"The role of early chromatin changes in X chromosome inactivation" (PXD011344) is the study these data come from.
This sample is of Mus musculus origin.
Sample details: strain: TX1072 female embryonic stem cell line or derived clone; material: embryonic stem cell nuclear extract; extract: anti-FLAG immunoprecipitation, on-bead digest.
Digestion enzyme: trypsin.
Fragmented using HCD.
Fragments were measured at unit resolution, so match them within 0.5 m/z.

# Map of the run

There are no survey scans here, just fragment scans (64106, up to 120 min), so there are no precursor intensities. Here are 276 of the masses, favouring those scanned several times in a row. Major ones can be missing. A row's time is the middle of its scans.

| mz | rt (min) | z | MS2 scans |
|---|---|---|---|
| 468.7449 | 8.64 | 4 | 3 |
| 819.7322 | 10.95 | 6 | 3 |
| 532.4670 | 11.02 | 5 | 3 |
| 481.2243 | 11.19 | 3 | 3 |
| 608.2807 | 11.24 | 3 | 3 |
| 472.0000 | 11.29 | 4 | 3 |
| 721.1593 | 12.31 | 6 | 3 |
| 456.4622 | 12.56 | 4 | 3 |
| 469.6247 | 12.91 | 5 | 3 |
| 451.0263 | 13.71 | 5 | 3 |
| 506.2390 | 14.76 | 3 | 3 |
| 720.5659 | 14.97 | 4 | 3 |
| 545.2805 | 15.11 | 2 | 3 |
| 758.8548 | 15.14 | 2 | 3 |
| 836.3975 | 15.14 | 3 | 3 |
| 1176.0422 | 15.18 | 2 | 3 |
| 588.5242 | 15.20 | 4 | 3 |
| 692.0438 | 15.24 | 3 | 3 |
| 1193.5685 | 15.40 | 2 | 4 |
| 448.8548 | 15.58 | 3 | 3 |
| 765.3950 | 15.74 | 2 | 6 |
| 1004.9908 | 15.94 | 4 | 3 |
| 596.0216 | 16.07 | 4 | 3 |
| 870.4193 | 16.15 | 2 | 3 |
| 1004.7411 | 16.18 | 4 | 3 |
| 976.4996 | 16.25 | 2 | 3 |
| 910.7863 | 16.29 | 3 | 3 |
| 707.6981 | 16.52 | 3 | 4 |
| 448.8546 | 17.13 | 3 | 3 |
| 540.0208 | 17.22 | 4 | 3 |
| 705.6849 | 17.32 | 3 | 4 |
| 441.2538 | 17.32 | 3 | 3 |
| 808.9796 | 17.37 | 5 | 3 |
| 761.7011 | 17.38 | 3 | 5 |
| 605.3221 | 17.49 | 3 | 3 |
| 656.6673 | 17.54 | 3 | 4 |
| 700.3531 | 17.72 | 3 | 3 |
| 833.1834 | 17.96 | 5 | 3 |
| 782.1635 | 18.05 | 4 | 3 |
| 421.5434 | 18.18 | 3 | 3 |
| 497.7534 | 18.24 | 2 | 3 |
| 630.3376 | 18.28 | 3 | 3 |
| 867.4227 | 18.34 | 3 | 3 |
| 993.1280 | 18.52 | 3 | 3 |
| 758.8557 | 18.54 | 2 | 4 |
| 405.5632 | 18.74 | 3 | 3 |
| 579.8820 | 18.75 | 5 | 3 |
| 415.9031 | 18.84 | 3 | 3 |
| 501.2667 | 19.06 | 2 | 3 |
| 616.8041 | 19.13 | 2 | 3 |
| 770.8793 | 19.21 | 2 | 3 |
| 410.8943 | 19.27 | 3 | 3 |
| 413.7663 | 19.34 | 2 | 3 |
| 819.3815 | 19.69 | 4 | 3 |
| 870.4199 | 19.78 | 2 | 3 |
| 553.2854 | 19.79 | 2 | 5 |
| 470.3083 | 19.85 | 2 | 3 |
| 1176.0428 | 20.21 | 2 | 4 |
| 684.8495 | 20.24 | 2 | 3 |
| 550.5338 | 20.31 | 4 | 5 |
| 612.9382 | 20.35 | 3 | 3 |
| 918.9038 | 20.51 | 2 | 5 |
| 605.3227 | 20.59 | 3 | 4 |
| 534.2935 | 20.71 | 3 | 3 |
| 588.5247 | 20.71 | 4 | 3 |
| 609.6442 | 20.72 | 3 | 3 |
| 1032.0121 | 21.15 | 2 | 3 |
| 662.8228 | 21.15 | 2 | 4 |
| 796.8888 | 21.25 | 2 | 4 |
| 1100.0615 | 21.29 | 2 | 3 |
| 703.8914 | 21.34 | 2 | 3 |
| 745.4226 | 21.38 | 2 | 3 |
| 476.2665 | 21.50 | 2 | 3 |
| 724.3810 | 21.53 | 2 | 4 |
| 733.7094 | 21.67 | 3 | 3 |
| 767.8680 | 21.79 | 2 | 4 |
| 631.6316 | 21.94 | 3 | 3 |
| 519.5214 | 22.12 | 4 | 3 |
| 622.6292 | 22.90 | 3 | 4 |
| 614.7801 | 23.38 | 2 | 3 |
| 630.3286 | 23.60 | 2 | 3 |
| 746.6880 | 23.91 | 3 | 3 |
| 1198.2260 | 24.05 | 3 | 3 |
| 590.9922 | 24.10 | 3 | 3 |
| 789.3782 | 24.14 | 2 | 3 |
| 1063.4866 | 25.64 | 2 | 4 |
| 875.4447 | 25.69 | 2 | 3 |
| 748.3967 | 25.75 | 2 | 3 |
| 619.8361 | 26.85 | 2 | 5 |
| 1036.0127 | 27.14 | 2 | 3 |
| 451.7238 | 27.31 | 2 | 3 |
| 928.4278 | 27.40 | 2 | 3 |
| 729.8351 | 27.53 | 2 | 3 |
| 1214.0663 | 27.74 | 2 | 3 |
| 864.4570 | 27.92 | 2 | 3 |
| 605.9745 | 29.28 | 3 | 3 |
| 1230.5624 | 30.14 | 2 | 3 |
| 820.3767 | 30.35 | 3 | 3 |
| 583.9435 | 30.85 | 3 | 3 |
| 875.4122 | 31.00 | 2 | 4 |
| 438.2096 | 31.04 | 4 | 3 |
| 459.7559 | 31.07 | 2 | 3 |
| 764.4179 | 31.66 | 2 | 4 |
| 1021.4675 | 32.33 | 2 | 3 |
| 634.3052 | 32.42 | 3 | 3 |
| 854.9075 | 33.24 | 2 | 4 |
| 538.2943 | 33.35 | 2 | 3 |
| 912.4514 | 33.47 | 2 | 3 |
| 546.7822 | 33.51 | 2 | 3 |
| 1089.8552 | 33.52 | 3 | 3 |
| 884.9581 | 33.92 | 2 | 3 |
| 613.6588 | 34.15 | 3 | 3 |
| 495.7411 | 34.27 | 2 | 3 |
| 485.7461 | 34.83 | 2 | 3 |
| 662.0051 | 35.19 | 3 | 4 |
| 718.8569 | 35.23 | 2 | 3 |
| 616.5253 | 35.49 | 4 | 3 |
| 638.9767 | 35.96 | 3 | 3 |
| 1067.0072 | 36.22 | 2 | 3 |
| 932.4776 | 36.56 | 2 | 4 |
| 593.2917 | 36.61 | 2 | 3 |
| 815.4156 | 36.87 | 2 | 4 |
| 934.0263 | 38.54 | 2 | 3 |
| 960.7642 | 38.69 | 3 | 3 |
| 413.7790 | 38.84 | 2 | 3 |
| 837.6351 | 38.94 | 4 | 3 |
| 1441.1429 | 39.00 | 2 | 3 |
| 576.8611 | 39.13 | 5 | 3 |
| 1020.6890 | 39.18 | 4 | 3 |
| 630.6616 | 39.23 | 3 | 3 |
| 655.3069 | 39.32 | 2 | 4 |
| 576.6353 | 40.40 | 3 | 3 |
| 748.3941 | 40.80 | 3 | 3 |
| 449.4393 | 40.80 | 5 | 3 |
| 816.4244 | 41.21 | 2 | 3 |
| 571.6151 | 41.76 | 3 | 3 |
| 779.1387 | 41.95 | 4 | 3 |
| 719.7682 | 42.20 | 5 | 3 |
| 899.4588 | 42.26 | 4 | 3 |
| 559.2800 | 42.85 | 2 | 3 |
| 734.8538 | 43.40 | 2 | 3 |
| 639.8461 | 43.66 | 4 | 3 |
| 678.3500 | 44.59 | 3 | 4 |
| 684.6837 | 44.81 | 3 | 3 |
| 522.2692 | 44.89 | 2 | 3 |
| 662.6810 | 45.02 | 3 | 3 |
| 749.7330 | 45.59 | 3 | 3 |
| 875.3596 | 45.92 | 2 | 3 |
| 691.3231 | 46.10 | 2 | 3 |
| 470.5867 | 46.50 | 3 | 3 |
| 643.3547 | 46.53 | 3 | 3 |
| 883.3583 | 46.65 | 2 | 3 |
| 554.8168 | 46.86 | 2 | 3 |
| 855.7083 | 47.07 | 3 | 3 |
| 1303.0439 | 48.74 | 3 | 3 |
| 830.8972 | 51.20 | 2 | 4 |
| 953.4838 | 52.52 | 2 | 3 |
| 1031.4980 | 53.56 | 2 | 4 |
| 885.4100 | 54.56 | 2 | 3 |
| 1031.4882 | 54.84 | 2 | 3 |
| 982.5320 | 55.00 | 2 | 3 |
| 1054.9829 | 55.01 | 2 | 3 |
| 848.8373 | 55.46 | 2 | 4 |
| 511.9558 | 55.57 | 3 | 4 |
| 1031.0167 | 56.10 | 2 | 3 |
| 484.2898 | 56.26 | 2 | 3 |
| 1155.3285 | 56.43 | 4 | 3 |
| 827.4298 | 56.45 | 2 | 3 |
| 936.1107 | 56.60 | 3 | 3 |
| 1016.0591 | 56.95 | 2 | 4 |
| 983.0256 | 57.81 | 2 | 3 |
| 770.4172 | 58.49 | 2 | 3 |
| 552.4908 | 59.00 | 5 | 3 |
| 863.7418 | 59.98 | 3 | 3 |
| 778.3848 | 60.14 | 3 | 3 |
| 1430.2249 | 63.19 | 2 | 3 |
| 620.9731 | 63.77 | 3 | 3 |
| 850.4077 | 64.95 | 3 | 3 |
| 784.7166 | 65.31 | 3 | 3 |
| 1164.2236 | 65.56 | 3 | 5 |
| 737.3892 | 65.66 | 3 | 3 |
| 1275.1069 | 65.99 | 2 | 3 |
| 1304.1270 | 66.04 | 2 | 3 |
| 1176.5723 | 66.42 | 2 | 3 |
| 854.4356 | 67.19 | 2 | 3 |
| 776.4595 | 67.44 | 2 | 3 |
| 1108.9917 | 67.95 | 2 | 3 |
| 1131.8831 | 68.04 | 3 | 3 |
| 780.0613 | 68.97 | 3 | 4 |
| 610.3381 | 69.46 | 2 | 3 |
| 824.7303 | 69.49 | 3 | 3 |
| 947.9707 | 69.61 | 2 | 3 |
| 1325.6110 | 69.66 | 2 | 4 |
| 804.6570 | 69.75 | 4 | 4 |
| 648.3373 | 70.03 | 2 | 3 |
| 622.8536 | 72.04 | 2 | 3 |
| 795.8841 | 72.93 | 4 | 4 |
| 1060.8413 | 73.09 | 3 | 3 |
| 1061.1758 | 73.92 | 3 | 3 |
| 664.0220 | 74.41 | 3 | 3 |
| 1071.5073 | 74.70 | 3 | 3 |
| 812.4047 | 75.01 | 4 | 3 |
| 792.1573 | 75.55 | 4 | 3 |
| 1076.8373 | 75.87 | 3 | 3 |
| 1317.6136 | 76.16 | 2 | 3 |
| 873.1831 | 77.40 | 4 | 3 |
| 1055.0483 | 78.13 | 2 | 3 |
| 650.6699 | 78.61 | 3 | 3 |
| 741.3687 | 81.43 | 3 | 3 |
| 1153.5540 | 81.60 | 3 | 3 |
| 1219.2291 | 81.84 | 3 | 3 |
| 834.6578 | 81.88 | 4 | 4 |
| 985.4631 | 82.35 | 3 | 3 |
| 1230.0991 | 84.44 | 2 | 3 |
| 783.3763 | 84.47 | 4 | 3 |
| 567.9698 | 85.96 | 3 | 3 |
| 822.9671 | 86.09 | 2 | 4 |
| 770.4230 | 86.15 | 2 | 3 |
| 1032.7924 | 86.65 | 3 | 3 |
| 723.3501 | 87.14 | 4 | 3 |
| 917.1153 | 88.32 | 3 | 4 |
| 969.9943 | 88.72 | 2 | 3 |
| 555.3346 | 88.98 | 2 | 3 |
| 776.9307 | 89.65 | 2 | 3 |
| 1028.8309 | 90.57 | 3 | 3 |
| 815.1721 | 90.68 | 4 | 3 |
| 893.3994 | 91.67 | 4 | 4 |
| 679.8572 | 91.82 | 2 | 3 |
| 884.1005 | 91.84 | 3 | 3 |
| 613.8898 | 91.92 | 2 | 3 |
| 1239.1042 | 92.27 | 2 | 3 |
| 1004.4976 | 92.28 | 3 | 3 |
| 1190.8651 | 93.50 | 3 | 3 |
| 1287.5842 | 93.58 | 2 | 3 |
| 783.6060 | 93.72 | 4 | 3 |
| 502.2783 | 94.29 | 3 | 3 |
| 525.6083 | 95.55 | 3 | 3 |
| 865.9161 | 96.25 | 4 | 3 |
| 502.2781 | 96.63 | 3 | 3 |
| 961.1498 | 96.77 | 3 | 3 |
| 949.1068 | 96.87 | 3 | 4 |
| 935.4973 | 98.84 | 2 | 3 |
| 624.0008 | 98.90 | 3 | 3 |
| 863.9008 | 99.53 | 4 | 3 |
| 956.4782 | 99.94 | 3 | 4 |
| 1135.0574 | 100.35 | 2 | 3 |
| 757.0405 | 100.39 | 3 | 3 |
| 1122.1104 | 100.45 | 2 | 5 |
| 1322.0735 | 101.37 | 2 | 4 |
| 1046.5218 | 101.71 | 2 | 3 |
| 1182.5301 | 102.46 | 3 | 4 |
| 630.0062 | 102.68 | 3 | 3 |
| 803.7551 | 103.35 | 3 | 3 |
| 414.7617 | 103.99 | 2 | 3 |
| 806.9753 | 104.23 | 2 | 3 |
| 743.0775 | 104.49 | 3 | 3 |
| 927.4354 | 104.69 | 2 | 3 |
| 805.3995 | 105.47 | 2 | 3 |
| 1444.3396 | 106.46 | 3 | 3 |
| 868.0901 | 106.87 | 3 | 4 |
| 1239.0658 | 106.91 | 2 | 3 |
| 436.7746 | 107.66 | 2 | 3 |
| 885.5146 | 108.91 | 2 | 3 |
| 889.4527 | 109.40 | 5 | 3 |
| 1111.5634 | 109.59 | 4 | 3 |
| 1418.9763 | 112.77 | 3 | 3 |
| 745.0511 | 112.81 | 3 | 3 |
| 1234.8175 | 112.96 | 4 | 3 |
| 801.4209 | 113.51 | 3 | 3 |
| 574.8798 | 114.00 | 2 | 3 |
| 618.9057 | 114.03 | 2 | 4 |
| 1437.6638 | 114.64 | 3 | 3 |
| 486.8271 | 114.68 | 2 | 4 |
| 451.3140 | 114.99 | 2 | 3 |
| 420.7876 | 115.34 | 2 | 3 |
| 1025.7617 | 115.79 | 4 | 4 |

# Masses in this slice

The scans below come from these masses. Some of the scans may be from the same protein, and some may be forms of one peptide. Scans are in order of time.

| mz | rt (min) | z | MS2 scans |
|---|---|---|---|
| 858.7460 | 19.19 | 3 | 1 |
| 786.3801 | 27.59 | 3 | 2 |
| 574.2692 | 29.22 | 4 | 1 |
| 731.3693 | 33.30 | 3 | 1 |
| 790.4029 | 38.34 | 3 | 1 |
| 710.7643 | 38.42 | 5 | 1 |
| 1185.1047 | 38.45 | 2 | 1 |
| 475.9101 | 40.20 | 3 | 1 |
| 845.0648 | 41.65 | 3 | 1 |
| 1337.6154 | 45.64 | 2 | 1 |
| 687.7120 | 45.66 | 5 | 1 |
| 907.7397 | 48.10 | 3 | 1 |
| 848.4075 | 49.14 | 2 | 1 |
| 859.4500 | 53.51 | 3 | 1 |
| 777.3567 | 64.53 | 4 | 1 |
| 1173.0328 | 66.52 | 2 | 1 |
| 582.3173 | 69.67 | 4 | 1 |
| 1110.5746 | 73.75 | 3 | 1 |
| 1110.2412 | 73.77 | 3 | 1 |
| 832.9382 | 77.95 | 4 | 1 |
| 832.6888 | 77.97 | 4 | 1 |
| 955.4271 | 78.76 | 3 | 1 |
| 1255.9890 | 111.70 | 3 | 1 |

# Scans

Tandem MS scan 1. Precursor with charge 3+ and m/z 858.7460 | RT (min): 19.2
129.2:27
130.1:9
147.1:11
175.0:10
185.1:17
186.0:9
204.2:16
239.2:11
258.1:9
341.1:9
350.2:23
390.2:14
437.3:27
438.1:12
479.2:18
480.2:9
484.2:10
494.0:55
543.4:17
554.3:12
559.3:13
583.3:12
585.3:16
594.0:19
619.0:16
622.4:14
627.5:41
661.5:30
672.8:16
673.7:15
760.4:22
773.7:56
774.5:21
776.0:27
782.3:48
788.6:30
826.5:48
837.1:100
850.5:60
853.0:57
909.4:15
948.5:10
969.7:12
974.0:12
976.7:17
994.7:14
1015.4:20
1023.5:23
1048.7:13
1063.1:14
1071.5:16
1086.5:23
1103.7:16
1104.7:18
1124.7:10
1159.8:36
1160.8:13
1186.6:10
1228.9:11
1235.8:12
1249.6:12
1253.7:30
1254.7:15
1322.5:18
Marked peaks:
mz,ion
147.1,y1 +K
204.2,y2 +G
622.4,y5 +VYR
909.4,y8 +TGE
1023.5,y9 +N
1124.7,y10 +T
1253.7,y11 +E
627.5,y11 2+
948.5,y17 2+
1048.7,y19 2+ +AE
350.2,b3 +VLH
479.2,b4 +E
437.3,b8 2+
494.0,b9 2+ +I
543.4,b10 2+ +V
1186.6,b11 +T
594.0,b11 2+
661.5,b12 2+ +C(+31.99)
129.2,y1-H2O
185.1,a2
853.0,prec-H2O 3+
1254.7,y11 iso1
Interpretation: VLHEAEGHIVTC(+31.99)ETNTGEVYRGK [0.90]
Source protein: Small nuclear ribonucleoprotein Sm D3 (Snrpd3, P62320)

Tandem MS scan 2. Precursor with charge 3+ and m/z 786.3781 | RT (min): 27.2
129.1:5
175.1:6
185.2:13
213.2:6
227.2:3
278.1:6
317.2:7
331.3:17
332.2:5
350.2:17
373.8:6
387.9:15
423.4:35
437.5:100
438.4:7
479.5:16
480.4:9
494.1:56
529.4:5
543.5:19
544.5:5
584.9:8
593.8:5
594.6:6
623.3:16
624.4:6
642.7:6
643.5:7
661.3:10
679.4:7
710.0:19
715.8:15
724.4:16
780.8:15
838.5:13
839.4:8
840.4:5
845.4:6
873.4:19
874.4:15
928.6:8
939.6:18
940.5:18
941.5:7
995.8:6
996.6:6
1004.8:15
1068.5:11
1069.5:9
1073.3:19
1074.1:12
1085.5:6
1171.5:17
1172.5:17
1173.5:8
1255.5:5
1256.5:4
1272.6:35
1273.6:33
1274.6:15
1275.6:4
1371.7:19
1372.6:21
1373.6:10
Against scan 1, this peptide measures about 217.10 Da lighter. Shared peaks include scan 1's b3, b9 2+, b10 2+ and b11 2+.
Marked peaks:
mz,ion
175.1,y1 +R
623.3,y5
724.4,y6 +T
838.5,y7 +N
939.6,y8 +T
1068.5,y9 +E
1171.5,y10 +C
1272.6,y11 +T
1371.7,y12 +V
1004.8,y18 2+
1073.3,y19 2+ +H
715.8,y19 3+
213.2,b2 +VL
350.2,b3 +H
679.4,b6 +EAE
873.4,b8 +GH
494.1,b9 2+ +I
1085.5,b10 +V
543.5,b10 2+
593.8,b11 2+ +T
710.0,b13 2+ +CE
1255.5,y11-NH3
661.3,b6-H2O
584.9,b11-H2O 2+
185.2,a2
437.5,b8 2+ or y3
624.4,y5 iso1
839.4,y7 iso1
1069.5,y9 iso1
1256.5,y11-NH3 iso1
1273.6,y11 iso1
Interpretation: VLHEAEGHIVTCETNTGEVYR [0.99]
Source protein: Small nuclear ribonucleoprotein Sm D3 (Snrpd3, P62320)

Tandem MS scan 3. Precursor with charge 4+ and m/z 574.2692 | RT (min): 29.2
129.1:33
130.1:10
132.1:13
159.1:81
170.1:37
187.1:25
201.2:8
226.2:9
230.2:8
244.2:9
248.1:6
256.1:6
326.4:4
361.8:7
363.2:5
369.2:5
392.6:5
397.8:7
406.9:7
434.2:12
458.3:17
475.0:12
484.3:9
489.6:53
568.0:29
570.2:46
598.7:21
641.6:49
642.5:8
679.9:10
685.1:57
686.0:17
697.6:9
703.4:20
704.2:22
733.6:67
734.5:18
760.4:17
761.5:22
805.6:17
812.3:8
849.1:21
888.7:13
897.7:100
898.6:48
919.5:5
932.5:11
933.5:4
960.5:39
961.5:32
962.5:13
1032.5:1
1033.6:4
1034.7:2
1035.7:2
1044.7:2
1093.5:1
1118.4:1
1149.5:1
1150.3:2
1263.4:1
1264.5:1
Marked peaks:
mz,ion
363.2,y3 +STR
434.2,y4 +A
475.0,y8 2+
568.0,y9 2+ +W
685.1,y11 2+ +SF
733.6,y12 2+ +P
489.6,y12 3+
805.6,y14 2+ +GS
849.1,y15 2+ +S
897.7,y16 2+ +P
598.7,y16 3+
679.9,y18 3+ +DK
703.4,y19 3+ +A
187.1,b3 2+ +WAD
888.7,y16-H2O 2+
484.3,b4-NH3
812.3,b8-NH3
230.2,a2
641.6,y10 2+ or y17 3+
159.1,imm. W
Interpretation: WADKPSGSPSFWNRDEASTR [0.99]
Source protein: G-protein coupled receptor-associated sorting protein 1 (Gprasp1, Q5U4C1)

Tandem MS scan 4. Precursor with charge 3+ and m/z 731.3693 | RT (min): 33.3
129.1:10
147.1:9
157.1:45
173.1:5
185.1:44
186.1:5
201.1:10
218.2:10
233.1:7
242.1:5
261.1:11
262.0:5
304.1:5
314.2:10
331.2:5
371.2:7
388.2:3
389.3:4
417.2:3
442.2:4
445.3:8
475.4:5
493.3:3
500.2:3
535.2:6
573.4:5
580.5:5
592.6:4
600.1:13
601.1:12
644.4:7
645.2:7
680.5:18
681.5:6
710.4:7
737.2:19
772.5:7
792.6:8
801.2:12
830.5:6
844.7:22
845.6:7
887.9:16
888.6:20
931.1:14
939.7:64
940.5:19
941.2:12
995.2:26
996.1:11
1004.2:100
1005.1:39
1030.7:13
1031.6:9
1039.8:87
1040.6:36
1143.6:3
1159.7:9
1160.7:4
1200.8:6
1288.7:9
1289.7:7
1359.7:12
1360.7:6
Marked peaks:
mz,ion
331.2,y2 +RR
417.2,y7 2+
1288.7,b11
1359.7,b12 +A
680.5,b12 2+
157.1,y1-H2O
314.2,y2-NH3
644.4,y5-H2O
201.1,b2-H2O
1289.7,b11 iso1
1360.7,b12 iso1
Interpretation: DCPVKPHRVQQAGNMEARR [0.90]
Source protein: Retrotransposon Gag-like protein 3 (Rtl3, Q6P1Y1)

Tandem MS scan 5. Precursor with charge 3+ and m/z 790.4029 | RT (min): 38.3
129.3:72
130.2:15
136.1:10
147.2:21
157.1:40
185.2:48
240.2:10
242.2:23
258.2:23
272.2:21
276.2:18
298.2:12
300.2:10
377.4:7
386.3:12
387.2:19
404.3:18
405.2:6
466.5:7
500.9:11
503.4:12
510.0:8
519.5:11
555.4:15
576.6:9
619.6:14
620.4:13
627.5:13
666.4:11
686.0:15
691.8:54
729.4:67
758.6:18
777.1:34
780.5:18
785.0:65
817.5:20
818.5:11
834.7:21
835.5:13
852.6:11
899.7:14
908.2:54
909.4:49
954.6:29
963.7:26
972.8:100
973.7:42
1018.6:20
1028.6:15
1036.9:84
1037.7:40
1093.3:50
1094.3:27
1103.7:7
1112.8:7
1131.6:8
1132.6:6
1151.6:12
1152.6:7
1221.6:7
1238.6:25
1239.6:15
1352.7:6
Marked peaks:
mz,ion
147.2,y1 +K
276.2,y2 +E
404.3,y3 +Q
503.4,y4 +V
666.4,y5 +Y
780.5,y6 +N
519.5,y8 2+ +KE
1151.6,y9 +N
576.6,y9 2+
1238.6,y10 +S
777.1,y13 2+ +NSL
834.7,y14 2+ +D
908.2,y15 2+ +F
972.8,y16 2+ +E
1036.9,y17 2+ +K
691.8,y17 3+
1093.3,y18 2+ +L
729.4,y18 3+
185.2,b2 +AL
298.2,b3 +L
555.4,b5 +KE
817.5,b7 +FD
466.5,b8 2+ +N
1018.6,b9 +S
510.0,b9 2+
1131.6,b10 +L
852.6,b15 2+
258.2,y2-H2O
386.3,y3-H2O
387.2,y3-NH3
1221.6,y10-NH3
963.7,y16-H2O 2+
157.1,a2
136.1,imm. Y
405.2,y3 iso1
818.5,b7 iso1
1132.6,b10 iso1
1152.6,y9 iso1
1239.6,y10 iso1
Interpretation: ALLKEFDNSLSNKENYVQEK [0.99]
Source protein: Kinesin-like protein KIF23 (Kif23, E9Q5G3)

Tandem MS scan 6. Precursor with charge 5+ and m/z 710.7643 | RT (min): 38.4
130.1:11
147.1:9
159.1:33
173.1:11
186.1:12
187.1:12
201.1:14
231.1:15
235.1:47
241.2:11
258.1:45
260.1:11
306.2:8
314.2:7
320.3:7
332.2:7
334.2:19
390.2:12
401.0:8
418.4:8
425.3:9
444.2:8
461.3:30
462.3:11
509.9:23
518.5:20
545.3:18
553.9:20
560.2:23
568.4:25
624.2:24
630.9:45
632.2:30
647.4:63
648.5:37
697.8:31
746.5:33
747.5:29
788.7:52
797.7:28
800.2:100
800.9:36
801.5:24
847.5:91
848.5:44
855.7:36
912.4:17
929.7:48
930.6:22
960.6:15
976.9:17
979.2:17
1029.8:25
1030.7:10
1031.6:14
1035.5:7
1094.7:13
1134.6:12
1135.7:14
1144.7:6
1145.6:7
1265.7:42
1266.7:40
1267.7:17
Marked peaks:
mz,ion
147.1,y1 +K
390.2,y3 +NE
461.3,y4 +A
231.1,y4 2+
647.4,y6 +SV
746.5,y7 +V
847.5,y8 +T
960.6,y9 +I
1031.6,y10 +A
1265.7,y12 +PH
800.2,y15 2+ +PHV
929.7,y17 2+ +MQ
979.2,y18 2+ +V
1029.8,y19 2+ +T
1144.7,y21 2+ +TE
201.1,b3 2+ +WVD
1035.5,b9
518.5,b9 2+
1134.6,b10 +V
797.7,b14 2+
912.4,b16 2+ +VM
976.9,b17 2+ +Q
444.2,y4-NH3
258.1,a2
1135.7,y21-H2O 2+ or b31 3+
159.1,imm. W
462.3,y4 iso1
848.5,y8 iso1
1266.7,y12 iso1
Interpretation: WVDHKPASNVQTETVMQPHVPHAITVSVANEK [0.99]
Source protein: Kinesin-like protein KIF23 (Kif23, E9Q5G3)

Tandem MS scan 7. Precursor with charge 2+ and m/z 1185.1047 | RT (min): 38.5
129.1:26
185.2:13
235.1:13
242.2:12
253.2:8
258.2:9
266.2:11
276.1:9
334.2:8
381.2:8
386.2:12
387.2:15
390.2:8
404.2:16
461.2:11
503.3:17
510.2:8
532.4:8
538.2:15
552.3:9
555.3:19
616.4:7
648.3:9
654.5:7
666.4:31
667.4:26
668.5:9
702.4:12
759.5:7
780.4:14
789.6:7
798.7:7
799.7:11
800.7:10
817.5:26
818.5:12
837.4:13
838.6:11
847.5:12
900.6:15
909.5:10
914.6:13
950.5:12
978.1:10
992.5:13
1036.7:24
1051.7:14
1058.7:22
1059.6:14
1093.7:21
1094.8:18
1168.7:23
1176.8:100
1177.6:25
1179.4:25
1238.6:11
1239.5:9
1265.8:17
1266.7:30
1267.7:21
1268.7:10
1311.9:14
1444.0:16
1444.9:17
Same neutral mass as scan 5, in a different charge state and at about the same time. Recurring here: that scan's b7, y2, y3, y4, y5, y6, y10 and y17 2+.
Marked peaks:
mz,ion
276.1,y2 +EK
404.2,y3 +Q
503.3,y4 +V
666.4,y5 +Y
780.4,y6 +N
909.5,y7 +E
1238.6,y10 +SNK
1036.7,y17 2+
185.2,b2 +AL
555.3,b5 +LKE
702.4,b6 +F
817.5,b7 +D
129.1,y1-H2O
258.2,y2-H2O
386.2,y3-H2O
387.2,y3-NH3
648.3,y5-H2O
914.6,b8-NH3
789.6,a7
818.5,b7 iso1
1239.5,y10 iso1
Interpretation: ALLKEFDNSLSNKENYVQEK [0.99]
Source protein: Kinesin-like protein KIF23 (Kif23, E9Q5G3)

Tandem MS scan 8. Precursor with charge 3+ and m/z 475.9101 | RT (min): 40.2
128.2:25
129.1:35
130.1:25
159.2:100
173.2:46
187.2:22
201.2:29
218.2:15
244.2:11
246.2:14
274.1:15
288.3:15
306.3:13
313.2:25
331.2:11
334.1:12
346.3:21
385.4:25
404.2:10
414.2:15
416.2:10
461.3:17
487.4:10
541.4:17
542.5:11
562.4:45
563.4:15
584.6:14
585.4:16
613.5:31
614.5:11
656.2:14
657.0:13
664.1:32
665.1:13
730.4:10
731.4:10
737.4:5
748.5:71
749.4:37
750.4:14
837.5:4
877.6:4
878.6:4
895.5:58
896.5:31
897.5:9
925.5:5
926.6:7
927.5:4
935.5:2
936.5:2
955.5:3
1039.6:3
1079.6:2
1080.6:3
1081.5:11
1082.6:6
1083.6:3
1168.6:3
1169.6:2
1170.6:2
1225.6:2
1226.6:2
Marked peaks:
mz,ion
218.2,y2 +AK
346.3,y3 +K
461.3,y4 +D
562.4,y5 +T
748.5,y6 +W
895.5,y7 +F
1081.5,y8 +W
541.4,y8 2+
1168.6,y9 +S
1225.6,y10 +G
613.5,y10 2+
664.1,y11 2+ +T
201.2,b2 +VT
1080.6,b9
129.1,y1-H2O
730.4,y6-H2O
731.4,y6-NH3
877.6,y7-H2O
173.2,a2
159.2,imm. W
563.4,y5 iso1
749.4,y6 iso1
896.5,y7 iso1
1082.6,y8 iso1
1226.6,y10 iso1
Interpretation: VTGSWFWTDKAK [0.99]
Source protein: G-protein coupled receptor-associated sorting protein 1 (Gprasp1, Q5U4C1)

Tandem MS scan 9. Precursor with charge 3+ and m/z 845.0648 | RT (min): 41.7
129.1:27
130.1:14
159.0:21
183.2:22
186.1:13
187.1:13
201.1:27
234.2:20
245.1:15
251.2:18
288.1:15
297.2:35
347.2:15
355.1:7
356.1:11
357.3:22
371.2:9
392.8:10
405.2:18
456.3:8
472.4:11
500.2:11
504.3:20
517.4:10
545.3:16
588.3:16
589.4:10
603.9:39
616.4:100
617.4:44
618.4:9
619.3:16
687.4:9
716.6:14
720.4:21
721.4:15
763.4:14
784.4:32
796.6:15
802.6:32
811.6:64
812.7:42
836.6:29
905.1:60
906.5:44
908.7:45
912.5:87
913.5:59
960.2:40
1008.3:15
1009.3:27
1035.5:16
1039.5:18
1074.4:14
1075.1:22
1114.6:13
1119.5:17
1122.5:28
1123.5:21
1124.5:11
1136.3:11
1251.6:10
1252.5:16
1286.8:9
Marked peaks:
mz,ion
405.2,y3 +ETR
504.3,y4 +V
619.3,y5 +D
720.4,y6 +T
906.5,y7 +W
1035.5,y8 +E
1122.5,y9 +S
1251.6,y10 +E
811.6,y14 2+
545.3,b5
616.4,b6 +A
357.3,b7 2+ +P
784.4,b8 +A
392.8,b8 2+
912.5,b9 +Q
129.1,a1
159.0,imm. W
617.4,b6 iso1
913.5,b9 iso1
1123.5,y9 iso1
Interpretation: RSSTLAPAQPDGTESEWTDVETR [0.99]
Source protein: Kinesin-like protein KIF23 (Kif23, E9Q5G3)

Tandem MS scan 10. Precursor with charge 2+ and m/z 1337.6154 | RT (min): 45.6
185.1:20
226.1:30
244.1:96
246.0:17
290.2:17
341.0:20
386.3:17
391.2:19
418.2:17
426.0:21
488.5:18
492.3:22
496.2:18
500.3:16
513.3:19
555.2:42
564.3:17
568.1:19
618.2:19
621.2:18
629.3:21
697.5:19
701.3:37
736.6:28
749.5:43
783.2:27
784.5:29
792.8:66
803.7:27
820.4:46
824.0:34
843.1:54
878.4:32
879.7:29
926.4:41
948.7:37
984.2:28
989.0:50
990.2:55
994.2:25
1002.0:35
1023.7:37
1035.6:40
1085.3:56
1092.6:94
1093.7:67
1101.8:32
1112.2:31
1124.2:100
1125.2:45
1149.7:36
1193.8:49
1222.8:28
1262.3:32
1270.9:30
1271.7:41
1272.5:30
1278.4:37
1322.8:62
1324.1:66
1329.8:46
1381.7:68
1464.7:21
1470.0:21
Marked peaks:
mz,ion
244.1,y2 +PK
391.2,y3 +F
492.3,y4 +T
621.2,y5 +E
749.5,y6 +Q
820.4,y7 +A
948.7,y8 +Q
1035.6,y9 +S
1149.7,y10 +N
1278.4,y11 +E
1464.7,y13 +DA
701.3,b6
226.1,y2-H2O
555.2,b5-H2O
926.4,b8-NH3
Interpretation: ELDSQQQNGPIDAENSQAQETFPK [0.99]
Source protein: Telomerase-binding protein EST1A (Smg6, P61406)

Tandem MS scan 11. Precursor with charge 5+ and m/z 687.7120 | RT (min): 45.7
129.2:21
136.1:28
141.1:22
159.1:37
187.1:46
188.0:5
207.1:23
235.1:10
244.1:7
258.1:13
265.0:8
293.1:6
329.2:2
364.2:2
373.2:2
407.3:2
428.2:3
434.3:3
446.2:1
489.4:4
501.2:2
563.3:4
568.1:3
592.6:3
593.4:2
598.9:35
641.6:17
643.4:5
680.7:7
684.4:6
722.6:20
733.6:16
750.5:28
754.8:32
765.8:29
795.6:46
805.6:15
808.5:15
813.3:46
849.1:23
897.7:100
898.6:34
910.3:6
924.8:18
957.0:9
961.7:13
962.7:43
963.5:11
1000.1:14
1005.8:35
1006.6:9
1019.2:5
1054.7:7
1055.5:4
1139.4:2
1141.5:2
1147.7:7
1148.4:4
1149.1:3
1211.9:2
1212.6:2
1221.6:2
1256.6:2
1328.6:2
Relative to scan 3, this peptide measures about 1140.48 Da heavier. Shared peaks include scan 3's y4, y9 2+, y12 2+, y14 2+, y15 2+, y16 2+ and y16 3+.
Marked peaks:
mz,ion
434.3,y4
563.3,y5 +E
568.1,y9 2+
733.6,y12 2+ +PSF
805.6,y14 2+ +GS
849.1,y15 2+ +S
897.7,y16 2+ +P
598.9,y16 3+
961.7,y17 2+ +K
1019.2,y18 2+ +D
1054.7,y19 2+ +A
1147.7,y20 2+ +W
765.8,y20 3+
808.5,y21 3+ +K
924.8,y24 3+ +SDF
962.7,y25 3+ +N
1005.8,y26 3+ +E
187.1,b2 +GE
258.1,b3 +A
1141.5,b10
641.6,y17 3+ or y10 2+
136.1,imm. Y
159.1,imm. W
Interpretation: GEAYENSDFKWADKPSGSPSFWNRDEASTR [0.99]
Source protein: G-protein coupled receptor-associated sorting protein 1 (Gprasp1, Q5U4C1)

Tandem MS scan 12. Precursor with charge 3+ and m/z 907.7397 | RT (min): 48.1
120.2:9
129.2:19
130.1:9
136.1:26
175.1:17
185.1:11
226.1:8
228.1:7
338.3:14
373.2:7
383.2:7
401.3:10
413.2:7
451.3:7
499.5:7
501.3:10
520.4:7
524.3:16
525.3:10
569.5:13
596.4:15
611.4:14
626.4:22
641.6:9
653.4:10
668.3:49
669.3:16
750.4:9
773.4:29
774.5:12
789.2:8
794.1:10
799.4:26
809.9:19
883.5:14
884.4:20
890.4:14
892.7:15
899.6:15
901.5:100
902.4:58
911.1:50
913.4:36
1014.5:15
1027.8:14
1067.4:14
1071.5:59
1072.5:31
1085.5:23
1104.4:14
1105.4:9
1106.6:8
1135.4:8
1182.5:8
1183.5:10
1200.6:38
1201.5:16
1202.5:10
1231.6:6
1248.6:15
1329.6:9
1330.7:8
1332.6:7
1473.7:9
Marked peaks:
mz,ion
175.1,y1 +R
338.3,y2 +Y
524.3,y3 +W
611.4,y4 +S
668.3,y5 +G
799.4,y6 +M
913.4,y7 +N
1014.5,y8 +T
1071.5,y9 +G
1200.6,y10 +E
1329.6,y11 +E
1473.7,y13 +GS
911.1,y16 2+ +PSY
401.3,b4
626.4,b7 +PAG
773.4,b8 +F
901.5,b9 +Q
451.3,b9 2+
1085.5,b11 +PS
1248.6,b12 +Y
653.4,b13 2+ +G
1027.8,b20 2+
1182.5,y10-H2O
809.9,y14-H2O 2+
383.2,b4-H2O
883.5,b9-H2O
884.4,b9-NH3
1231.6,b12-NH3
373.2,a4
1183.5,y10-NH3 or b23-H2O 2+
120.2,imm. F
136.1,imm. Y
669.3,y5 iso1
774.5,b8 iso1
902.4,b9 iso1
1072.5,y9 iso1
1201.5,y10 iso1
1330.7,y11 iso1
Interpretation: KANSPAGFQPSYGSEEGTNMGSWYR [0.99]
Source protein: G-protein coupled receptor-associated sorting protein 1 (Gprasp1, Q5U4C1)

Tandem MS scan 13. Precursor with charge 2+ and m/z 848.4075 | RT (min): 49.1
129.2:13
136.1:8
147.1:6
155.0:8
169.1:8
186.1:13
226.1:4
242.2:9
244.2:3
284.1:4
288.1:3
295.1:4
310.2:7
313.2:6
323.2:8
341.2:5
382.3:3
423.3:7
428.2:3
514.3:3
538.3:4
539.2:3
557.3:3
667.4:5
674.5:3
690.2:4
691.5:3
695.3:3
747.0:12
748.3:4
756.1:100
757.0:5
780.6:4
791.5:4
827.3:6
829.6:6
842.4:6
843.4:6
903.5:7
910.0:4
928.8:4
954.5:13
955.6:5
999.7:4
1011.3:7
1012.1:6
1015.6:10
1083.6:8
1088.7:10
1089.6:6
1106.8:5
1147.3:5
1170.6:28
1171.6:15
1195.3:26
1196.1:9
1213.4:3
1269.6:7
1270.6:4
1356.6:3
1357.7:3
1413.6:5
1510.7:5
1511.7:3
Marked peaks:
mz,ion
147.1,y1 +K
310.2,y2 +Y
423.3,y3 +L
538.3,y4 +D
667.4,y5 +E
954.5,y8 +SSI
1083.6,y9 +E
1170.6,y10 +S
1269.6,y11 +V
1356.6,y12 +S
1413.6,y13 +G
1510.7,y14 +P
756.1,y14 2+
186.1,b2 +GQ
129.2,y1-H2O
747.0,y14-H2O 2+
169.1,b2-NH3
323.2,b4-NH3
136.1,imm. Y
955.6,y8 iso1
1171.6,y10 iso1
1270.6,y11 iso1
1511.7,y14 iso1
Interpretation: GQPGSVSESSIEDLYK [0.99]
Source protein: Spermatogenesis- and oogenesis-specific basic helix-loop-helix-containing protein 2 (Sohlh2, Q9D489)

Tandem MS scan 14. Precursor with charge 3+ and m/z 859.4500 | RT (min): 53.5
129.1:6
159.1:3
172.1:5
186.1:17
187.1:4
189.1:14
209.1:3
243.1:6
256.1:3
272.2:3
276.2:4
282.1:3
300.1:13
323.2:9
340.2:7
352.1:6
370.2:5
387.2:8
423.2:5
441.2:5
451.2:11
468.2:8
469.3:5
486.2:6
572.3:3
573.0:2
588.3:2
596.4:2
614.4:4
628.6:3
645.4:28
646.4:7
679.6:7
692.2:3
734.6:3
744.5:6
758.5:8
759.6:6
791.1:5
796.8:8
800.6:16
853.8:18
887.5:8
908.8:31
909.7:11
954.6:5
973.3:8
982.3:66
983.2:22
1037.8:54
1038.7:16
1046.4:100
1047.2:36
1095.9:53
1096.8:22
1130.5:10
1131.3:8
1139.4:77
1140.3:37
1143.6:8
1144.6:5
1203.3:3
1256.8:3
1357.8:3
Marked peaks:
mz,ion
645.4,y6
323.2,y6 2+
758.5,y7 +L
887.5,y8 +E
1143.6,y10 +KQ
1256.8,y11 +L
1357.8,y12 +T
679.6,y12 2+
800.6,y14 2+ +IE
908.8,y16 2+ +TD
982.3,y17 2+ +F
1046.4,y18 2+ +Q
1095.9,y19 2+ +V
1139.4,y20 2+ +S
1203.3,y21 2+ +Q
172.1,b3 +GGG
300.1,b4 +Q
387.2,b5 +S
486.2,b6 +V
614.4,b7 +Q
129.1,y1-H2O
973.3,y17-H2O 2+
282.1,b4-H2O
370.2,b5-NH3
468.2,b6-H2O
596.4,b7-H2O
272.2,a4
1130.5,y20-H2O 2+ or y20-NH3 2+
853.8,prec-H2O 3+
646.4,y6 iso1
1144.6,y10 iso1
Interpretation: GGGQSVQFTDIETLKQELPTGSRK [0.99]
Source protein: Kinesin-like protein KIF23 (Kif23, E9Q5G3)

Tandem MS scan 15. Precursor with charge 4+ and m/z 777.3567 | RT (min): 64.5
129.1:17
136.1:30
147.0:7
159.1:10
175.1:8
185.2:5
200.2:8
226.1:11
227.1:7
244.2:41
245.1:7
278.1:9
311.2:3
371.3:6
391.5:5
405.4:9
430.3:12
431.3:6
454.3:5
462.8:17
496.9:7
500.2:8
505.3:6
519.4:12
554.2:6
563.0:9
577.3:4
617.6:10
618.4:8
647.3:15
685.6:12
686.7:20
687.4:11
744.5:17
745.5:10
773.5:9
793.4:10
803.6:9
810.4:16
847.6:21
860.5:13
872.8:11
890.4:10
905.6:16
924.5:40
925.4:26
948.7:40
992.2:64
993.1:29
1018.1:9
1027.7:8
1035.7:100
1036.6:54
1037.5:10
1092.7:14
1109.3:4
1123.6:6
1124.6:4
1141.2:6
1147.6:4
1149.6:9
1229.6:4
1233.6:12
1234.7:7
Marked peaks:
mz,ion
147.0,y1 +K
244.2,y2 +P
430.3,y3 +W
577.3,y4 +F
860.5,y6 +PW
1233.6,y10
617.6,y10 2+
847.6,y14 2+
948.7,y16 2+ +SD
992.2,y17 2+ +S
1035.7,y18 2+ +S
371.3,b3 +NKQ
500.2,b4 +E
647.3,b5 +F
810.4,b6 +Y
924.5,b7 +N
462.8,b7 2+
519.4,b8 2+ +I
563.0,b9 2+ +S
872.8,b15 2+
129.1,y1-H2O
793.4,b6-NH3
226.1,b2-NH3 or y2-H2O
136.1,imm. Y
159.1,imm. W
925.4,b7 iso1
1234.7,y10 iso1
Interpretation: NKQEFYNISSSDSEDESGKTPWFWPK [0.99]
Source protein: G-protein coupled receptor-associated sorting protein 1 (Gprasp1, Q5U4C1)

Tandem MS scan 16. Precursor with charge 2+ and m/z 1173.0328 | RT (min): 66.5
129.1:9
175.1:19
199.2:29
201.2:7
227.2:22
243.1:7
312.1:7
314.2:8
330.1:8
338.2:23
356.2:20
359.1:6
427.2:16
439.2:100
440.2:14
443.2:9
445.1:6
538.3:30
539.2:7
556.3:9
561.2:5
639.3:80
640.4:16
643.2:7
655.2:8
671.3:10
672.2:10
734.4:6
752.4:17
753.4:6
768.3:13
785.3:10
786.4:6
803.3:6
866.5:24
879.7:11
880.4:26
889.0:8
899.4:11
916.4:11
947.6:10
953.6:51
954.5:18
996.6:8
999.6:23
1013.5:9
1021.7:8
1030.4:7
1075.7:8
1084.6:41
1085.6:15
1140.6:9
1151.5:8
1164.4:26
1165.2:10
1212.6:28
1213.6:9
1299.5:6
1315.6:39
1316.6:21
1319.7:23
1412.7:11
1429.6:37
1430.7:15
Marked peaks:
mz,ion
175.1,y1 +R
439.2,y3 +TY
639.3,y5 +TV
752.4,y6 +I
866.5,y7 +N
953.6,y8 +S
1084.6,y9 +M
1212.6,y10 +Q
1315.6,y11 +C
1429.6,y12 +N
227.2,b2 +LI
356.2,b3 +E
427.2,b4 +A
556.3,b5 +E
671.3,b6 +D
785.3,b7 +N
916.4,b8 +M
1030.4,b9 +N
734.4,y6-H2O
1412.7,y12-NH3
768.3,b7-NH3
899.4,b8-NH3
1013.5,b9-NH3
199.2,a2
338.2,y2 or b3-H2O
538.3,y4 or b5-H2O
440.2,y3 iso1
640.4,y5 iso1
753.4,y6 iso1
954.5,y8 iso1
1085.6,y9 iso1
1213.6,y10 iso1
1316.6,y11 iso1
1430.7,y12 iso1
Interpretation: LIEAEDNMNCQMSNITVTYR [0.99]
Source protein: Small nuclear ribonucleoprotein Sm D3 (Snrpd3, P62320)

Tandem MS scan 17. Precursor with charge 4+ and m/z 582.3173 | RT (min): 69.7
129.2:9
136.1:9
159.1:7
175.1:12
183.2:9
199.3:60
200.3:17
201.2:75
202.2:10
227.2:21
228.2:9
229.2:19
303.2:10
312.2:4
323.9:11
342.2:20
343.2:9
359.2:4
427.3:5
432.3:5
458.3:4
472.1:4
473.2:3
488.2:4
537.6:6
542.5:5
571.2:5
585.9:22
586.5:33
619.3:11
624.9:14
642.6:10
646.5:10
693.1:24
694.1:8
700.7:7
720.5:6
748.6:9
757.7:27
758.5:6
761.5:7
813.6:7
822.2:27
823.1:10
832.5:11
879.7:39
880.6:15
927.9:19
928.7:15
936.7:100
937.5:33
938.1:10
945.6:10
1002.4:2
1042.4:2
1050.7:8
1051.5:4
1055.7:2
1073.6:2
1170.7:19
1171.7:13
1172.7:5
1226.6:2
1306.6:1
Marked peaks:
mz,ion
175.1,y1 +R
303.2,y2 +K
432.3,y3 +E
646.5,y5 +TL
323.9,y5 2+
761.5,y6 +D
832.5,y7 +A
945.6,y8 +L
1073.6,y9 +K
537.6,y9 2+
1170.7,y10 +P
585.9,y10 2+
642.6,y11 2+ +L
693.1,y12 2+ +T
757.7,y13 2+ +E
822.2,y14 2+ +E
879.7,y15 2+ +D
936.7,y16 2+ +N
624.9,y16 3+
1050.7,y18 2+ +DI
700.7,y18 3+
227.2,b2 +LL
342.2,b3 +D
199.3,a2
427.3,a4
1171.7,y10 iso1
Interpretation: LLDINDEETLPKLADTLEKR [0.99]
Source protein: Kinesin-like protein KIF23 (Kif23, E9Q5G3)

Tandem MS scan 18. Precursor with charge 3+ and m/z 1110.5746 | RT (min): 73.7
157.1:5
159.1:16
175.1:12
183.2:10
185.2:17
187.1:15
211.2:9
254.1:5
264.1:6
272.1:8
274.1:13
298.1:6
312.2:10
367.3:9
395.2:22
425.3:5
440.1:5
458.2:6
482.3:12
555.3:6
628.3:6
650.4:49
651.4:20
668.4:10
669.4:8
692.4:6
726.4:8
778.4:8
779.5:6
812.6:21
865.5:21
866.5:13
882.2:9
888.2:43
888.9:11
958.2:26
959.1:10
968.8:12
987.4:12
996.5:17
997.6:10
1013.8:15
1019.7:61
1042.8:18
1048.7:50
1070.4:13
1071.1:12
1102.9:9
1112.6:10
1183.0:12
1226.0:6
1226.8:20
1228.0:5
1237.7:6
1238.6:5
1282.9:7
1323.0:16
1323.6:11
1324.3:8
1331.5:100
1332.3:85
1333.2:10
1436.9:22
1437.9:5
Marked peaks:
mz,ion
175.1,y1 +R
312.2,y2 +H
425.3,y3 +L
650.4,y5 +PQ
778.4,y6 +Q
865.5,y7 +S
996.5,y8 +M
1237.7,y10 +QL
1183.0,y21 2+
1226.8,y22 2+ +S
1436.9,y26 2+
958.2,y26 3+
987.4,y27 3+ +S
1019.7,y28 3+ +P
1048.7,y29 3+ +S
187.1,b2 +SV
274.1,b3 +S
458.2,b5 +PS
555.3,b6 +P
668.4,b7 +L
440.1,b5-H2O
159.1,a2
888.2,b18-H2O 2+ or y24 3+
1331.5,y24 2+ or b26-H2O 2+
651.4,y5 iso1
866.5,y7 iso1
997.6,y8 iso1
1238.6,y10 iso1
Interpretation: SVSPSPLPLSSNNIAQISN(+0.98)GQQLMSQPQLHR [0.25] or SVSPSPLPLSSNNIAQISNGQQLMSQPQLHR with an M+1 precursor [0.20] or SVSPSPLPLSSNNIAQ(+0.98)ISNGQQLMSQPQLHR [0.10] or SVSPSPLPLSSN(+0.98)NIAQISNGQQLMSQPQLHR [0.05]
Source protein: Kinesin-like protein KIF23 (Kif23, E9Q5G3), if the peptide is right

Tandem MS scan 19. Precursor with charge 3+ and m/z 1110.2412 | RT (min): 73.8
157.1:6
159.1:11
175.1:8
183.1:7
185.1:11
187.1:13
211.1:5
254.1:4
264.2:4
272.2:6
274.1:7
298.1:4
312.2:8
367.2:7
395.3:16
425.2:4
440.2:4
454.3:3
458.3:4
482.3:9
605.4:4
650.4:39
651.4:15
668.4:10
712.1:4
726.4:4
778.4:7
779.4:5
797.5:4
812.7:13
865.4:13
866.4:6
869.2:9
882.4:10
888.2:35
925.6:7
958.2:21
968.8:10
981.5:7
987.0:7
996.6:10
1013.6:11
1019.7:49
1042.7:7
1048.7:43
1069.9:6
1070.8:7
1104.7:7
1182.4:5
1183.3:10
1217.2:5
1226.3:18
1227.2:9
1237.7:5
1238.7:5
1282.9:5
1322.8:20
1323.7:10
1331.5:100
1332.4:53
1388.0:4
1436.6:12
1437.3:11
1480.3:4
Marked peaks:
mz,ion
175.1,y1 +R
312.2,y2 +H
425.2,y3 +L
650.4,y5 +PQ
778.4,y6 +Q
865.4,y7 +S
996.6,y8 +M
1237.7,y10 +QL
712.1,y12 2+ +GQ
812.7,y14 2+ +SN
869.2,y15 2+ +I
968.8,y17 2+ +AQ
1226.3,y22 2+
1282.9,y23 2+ +L
1331.5,y24 2+ +P
1388.0,y25 2+ +L
1436.6,y26 2+ +P
958.2,y26 3+
1019.7,y28 3+ +PS
1048.7,y29 3+ +S
187.1,b2 +SV
274.1,b3 +S
458.3,b5 +PS
668.4,b7 +PL
1217.2,y22-H2O 2+
440.2,b5-H2O
159.1,a2
888.2,b18-H2O 2+ or y24 3+
651.4,y5 iso1
866.4,y7 iso1
Interpretation: SVSPSPLPLSSNNIAQISNGQQLMSQPQLHR [0.99]
Source protein: Kinesin-like protein KIF23 (Kif23, E9Q5G3)

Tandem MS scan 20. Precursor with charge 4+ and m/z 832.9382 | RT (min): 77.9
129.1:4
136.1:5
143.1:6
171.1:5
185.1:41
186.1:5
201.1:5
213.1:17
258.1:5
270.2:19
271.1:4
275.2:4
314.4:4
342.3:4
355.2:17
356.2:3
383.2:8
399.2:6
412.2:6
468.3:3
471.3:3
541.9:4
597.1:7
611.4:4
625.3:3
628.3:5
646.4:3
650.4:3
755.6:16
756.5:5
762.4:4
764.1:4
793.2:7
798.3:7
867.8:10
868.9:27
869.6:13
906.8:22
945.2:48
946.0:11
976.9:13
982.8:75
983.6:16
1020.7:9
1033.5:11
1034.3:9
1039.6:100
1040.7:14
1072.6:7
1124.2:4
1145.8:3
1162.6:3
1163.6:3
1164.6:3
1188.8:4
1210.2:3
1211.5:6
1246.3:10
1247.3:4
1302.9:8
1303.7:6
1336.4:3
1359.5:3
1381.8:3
Marked peaks:
mz,ion
275.2,y2 +QK
412.2,y3 +H
798.3,y7
755.6,y13 2+
867.8,y15 2+ +PQ
1188.8,y20 2+
1246.3,y21 2+ +D
1302.9,y22 2+ +L
868.9,y22 3+
982.8,y25 3+ +LDI
1039.6,y27 3+ +GI
213.1,b2 +LV
270.2,b3 +G
383.2,b4 +I
611.4,b6 +LD
129.1,y1-H2O
258.1,y2-NH3
185.1,a2
355.2,a4
906.8,y23 3+ or b24 3+
945.2,y24 3+ or y8
1033.5,y27-H2O 3+ or y27-NH3 3+
Interpretation: LVGILDILDEENRLPQPSDQHFTSVVHQK with an M+1 precursor [0.80]
Source protein: Unconventional myosin-VI (Myo6, Q64331), if the peptide is right

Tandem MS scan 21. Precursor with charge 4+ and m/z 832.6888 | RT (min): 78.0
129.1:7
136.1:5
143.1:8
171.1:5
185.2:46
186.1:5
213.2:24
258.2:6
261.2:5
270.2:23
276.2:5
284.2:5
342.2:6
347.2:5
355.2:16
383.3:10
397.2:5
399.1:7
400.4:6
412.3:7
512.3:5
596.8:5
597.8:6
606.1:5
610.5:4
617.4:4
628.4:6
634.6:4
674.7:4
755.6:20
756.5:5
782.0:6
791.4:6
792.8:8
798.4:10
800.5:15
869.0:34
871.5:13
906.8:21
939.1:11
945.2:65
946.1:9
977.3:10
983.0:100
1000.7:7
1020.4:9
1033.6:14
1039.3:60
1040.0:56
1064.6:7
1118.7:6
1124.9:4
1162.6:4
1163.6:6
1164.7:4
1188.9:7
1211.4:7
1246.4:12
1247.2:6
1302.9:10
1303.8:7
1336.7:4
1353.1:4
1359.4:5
Marked peaks:
mz,ion
412.3,y3 +HQK
798.4,y7
755.6,y13 2+
1188.9,y20 2+
792.8,y20 3+
1246.4,y21 2+ +D
1302.9,y22 2+ +L
869.0,y22 3+
945.2,y24 3+ +DI
983.0,y25 3+ +L
1020.4,y26 3+ +I
1039.3,y27 3+ +G
213.2,b2 +LV
270.2,b3 +G
383.3,b4 +I
129.1,y1-H2O
258.2,y2-NH3
185.2,a2
355.2,a4
906.8,b24 3+ or y23 3+
1033.6,y27-H2O 3+ or y27-NH3 3+
Interpretation: LVGILDILDEENRLPQPSDQHFTSVVHQK [0.90]
Source protein: Unconventional myosin-VI (Myo6, Q64331)

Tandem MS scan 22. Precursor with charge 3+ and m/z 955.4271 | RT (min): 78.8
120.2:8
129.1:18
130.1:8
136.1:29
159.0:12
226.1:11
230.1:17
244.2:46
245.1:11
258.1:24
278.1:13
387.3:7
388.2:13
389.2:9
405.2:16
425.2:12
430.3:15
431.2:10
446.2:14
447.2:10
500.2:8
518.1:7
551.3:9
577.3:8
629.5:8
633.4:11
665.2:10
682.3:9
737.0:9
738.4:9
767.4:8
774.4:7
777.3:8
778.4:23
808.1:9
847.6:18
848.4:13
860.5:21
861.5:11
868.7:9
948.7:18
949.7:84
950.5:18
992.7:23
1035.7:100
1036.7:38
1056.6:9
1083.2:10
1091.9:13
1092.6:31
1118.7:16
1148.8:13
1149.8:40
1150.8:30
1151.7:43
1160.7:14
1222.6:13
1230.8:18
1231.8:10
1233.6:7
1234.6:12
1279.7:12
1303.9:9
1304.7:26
Compared with scan 15, the neutral mass is about 242.14 Da lighter. Recurring here: scan 15's y2, y3, y4, y6, y10, y14 2+, y16 2+ and y18 2+. Moved by the same mass: that scan's b4 to 258.1 (b2 here), b5 to 405.2 (b3 here), b7 to 682.3 (b5 here).
Marked peaks:
mz,ion
244.2,y2 +PK
430.3,y3 +W
577.3,y4 +F
860.5,y6 +PW
1233.6,y10
847.6,y14 2+
948.7,y16 2+ +SD
1035.7,y18 2+ +SS
1091.9,y19 2+ +I
1230.8,y21 2+ +YN
1303.9,y22 2+ +F
258.1,b2 +QE
405.2,b3 +F
682.3,b5 +YN
129.1,y1-H2O
226.1,y2-H2O
1083.2,y19-H2O 2+
387.3,b3-H2O
388.2,b3-NH3
551.3,b4-NH3
777.3,b6-H2O
778.4,b6-NH3
230.1,a2
767.4,a6
949.7,prec-H2O 3+
120.2,imm. F
136.1,imm. Y
159.0,imm. W
861.5,y6 iso1
Interpretation: QEFYNISSSDSEDESGKTPWFWPK [0.99]
Source protein: G-protein coupled receptor-associated sorting protein 1 (Gprasp1, Q5U4C1)

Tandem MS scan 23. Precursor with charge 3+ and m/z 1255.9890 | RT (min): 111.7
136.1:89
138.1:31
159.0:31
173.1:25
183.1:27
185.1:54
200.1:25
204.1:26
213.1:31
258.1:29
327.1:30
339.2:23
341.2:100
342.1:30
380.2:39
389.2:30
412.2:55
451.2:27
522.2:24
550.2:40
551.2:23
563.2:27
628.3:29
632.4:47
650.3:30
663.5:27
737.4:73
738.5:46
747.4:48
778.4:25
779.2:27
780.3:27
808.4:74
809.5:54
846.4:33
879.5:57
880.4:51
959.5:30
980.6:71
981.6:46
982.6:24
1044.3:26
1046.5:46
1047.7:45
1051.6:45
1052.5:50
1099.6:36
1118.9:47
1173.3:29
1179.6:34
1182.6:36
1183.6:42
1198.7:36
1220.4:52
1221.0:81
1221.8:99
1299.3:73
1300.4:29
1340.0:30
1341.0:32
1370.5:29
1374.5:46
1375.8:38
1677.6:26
Marked peaks:
mz,ion
632.4,y6
747.4,y7 +D
846.4,y8 +V
959.5,y9 +L
1046.5,y10 +S
1044.3,y19 2+
1677.6,y31 2+
1118.9,y31 3+
213.1,b2 +LV
341.2,b3 +Q
412.2,b4 +A
737.4,b7 +PLD
808.4,b8 +A
185.1,a2
Interpretation: LVQAPLDADGDNVLQEKEQITISQLSLVDLAGSER with an M+1 precursor [0.50] or LVQAPLDADGDNVLQEKEQITISQ(+0.98)LSLVDLAGSER [0.20] or LVQAPLDADGDNVLQEKEQ(+0.98)ITISQLSLVDLAGSER [0.10] or LVQAPLDADGDNVLQ(+0.98)EKEQITISQLSLVDLAGSER [0.10]
Source protein: Kinesin-like protein KIF23 (Kif23, E9Q5G3)

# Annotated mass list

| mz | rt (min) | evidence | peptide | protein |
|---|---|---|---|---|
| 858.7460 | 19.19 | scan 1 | VLHEAEGHIVTC(+31.99)ETNTGEVYRGK | Snrpd3 |
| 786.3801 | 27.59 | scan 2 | VLHEAEGHIVTCETNTGEVYR | Snrpd3 |
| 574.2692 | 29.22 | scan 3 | WADKPSGSPSFWNRDEASTR | Gprasp1 |
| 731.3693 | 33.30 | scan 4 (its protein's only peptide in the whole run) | DCPVKPHRVQQAGNMEARR | Rtl3 (rests on one peptide) |
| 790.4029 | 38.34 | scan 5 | ALLKEFDNSLSNKENYVQEK | Kif23 |
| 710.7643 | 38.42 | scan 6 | WVDHKPASNVQTETVMQPHVPHAITVSVANEK | Kif23 |
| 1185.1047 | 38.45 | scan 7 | ALLKEFDNSLSNKENYVQEK | Kif23 |
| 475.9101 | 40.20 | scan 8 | VTGSWFWTDKAK | Gprasp1 |
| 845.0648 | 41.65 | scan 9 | RSSTLAPAQPDGTESEWTDVETR | Kif23 |
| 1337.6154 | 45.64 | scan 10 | ELDSQQQNGPIDAENSQAQETFPK | Smg6 |
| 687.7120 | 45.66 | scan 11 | GEAYENSDFKWADKPSGSPSFWNRDEASTR | Gprasp1 |
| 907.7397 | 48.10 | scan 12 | KANSPAGFQPSYGSEEGTNMGSWYR | Gprasp1 |
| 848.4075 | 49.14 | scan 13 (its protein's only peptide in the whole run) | GQPGSVSESSIEDLYK | Sohlh2 (rests on one peptide) |
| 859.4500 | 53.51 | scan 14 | GGGQSVQFTDIETLKQELPTGSRK | Kif23 |
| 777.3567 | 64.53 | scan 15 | NKQEFYNISSSDSEDESGKTPWFWPK | Gprasp1 |
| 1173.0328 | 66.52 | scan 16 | LIEAEDNMNCQMSNITVTYR | Snrpd3 |
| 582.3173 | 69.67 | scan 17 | LLDINDEETLPKLADTLEKR | Kif23 |
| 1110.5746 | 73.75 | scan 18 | SVSPSPLPLSSNNIAQISN(+0.98)GQQLMSQPQLHR (only a guess) | Kif23, if the peptide is right |
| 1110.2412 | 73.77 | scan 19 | SVSPSPLPLSSNNIAQISNGQQLMSQPQLHR | Kif23 |
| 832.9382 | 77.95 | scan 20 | LVGILDILDEENRLPQPSDQHFTSVVHQK with an M+1 precursor (uncertain) | Myo6, if the peptide is right |
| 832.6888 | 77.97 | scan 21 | LVGILDILDEENRLPQPSDQHFTSVVHQK | Myo6 |
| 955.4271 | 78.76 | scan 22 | QEFYNISSSDSEDESGKTPWFWPK | Gprasp1 |
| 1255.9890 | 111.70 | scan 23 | LVQAPLDADGDNVLQEKEQITISQLSLVDLAGSER with an M+1 precursor (modification uncertain) | Kif23 |

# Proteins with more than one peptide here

- Scans 1, 2 and 16: 3 peptides of Small nuclear ribonucleoprotein Sm D3 (Snrpd3, P62320). These scans cover residues 9-51 of its 126 residues.
- Scans 3, 8, 11, 12, 15 and 22: 6 peptides of G-protein coupled receptor-associated sorting protein 1 (Gprasp1, Q5U4C1). These scans cover residues 150-174, 181-210, 239-264 and 839-850 of its 1347 residues.
- Scans 5, 6, 7, 9, 14, 17, 19 and 23: 7 peptides of Kinesin-like protein KIF23 (Kif23, E9Q5G3). These scans cover residues 309-343, 486-505, 525-544, 683-713, 812-843, 878-901 and 903-925 of its 953 residues. Scan 18 may belong here too.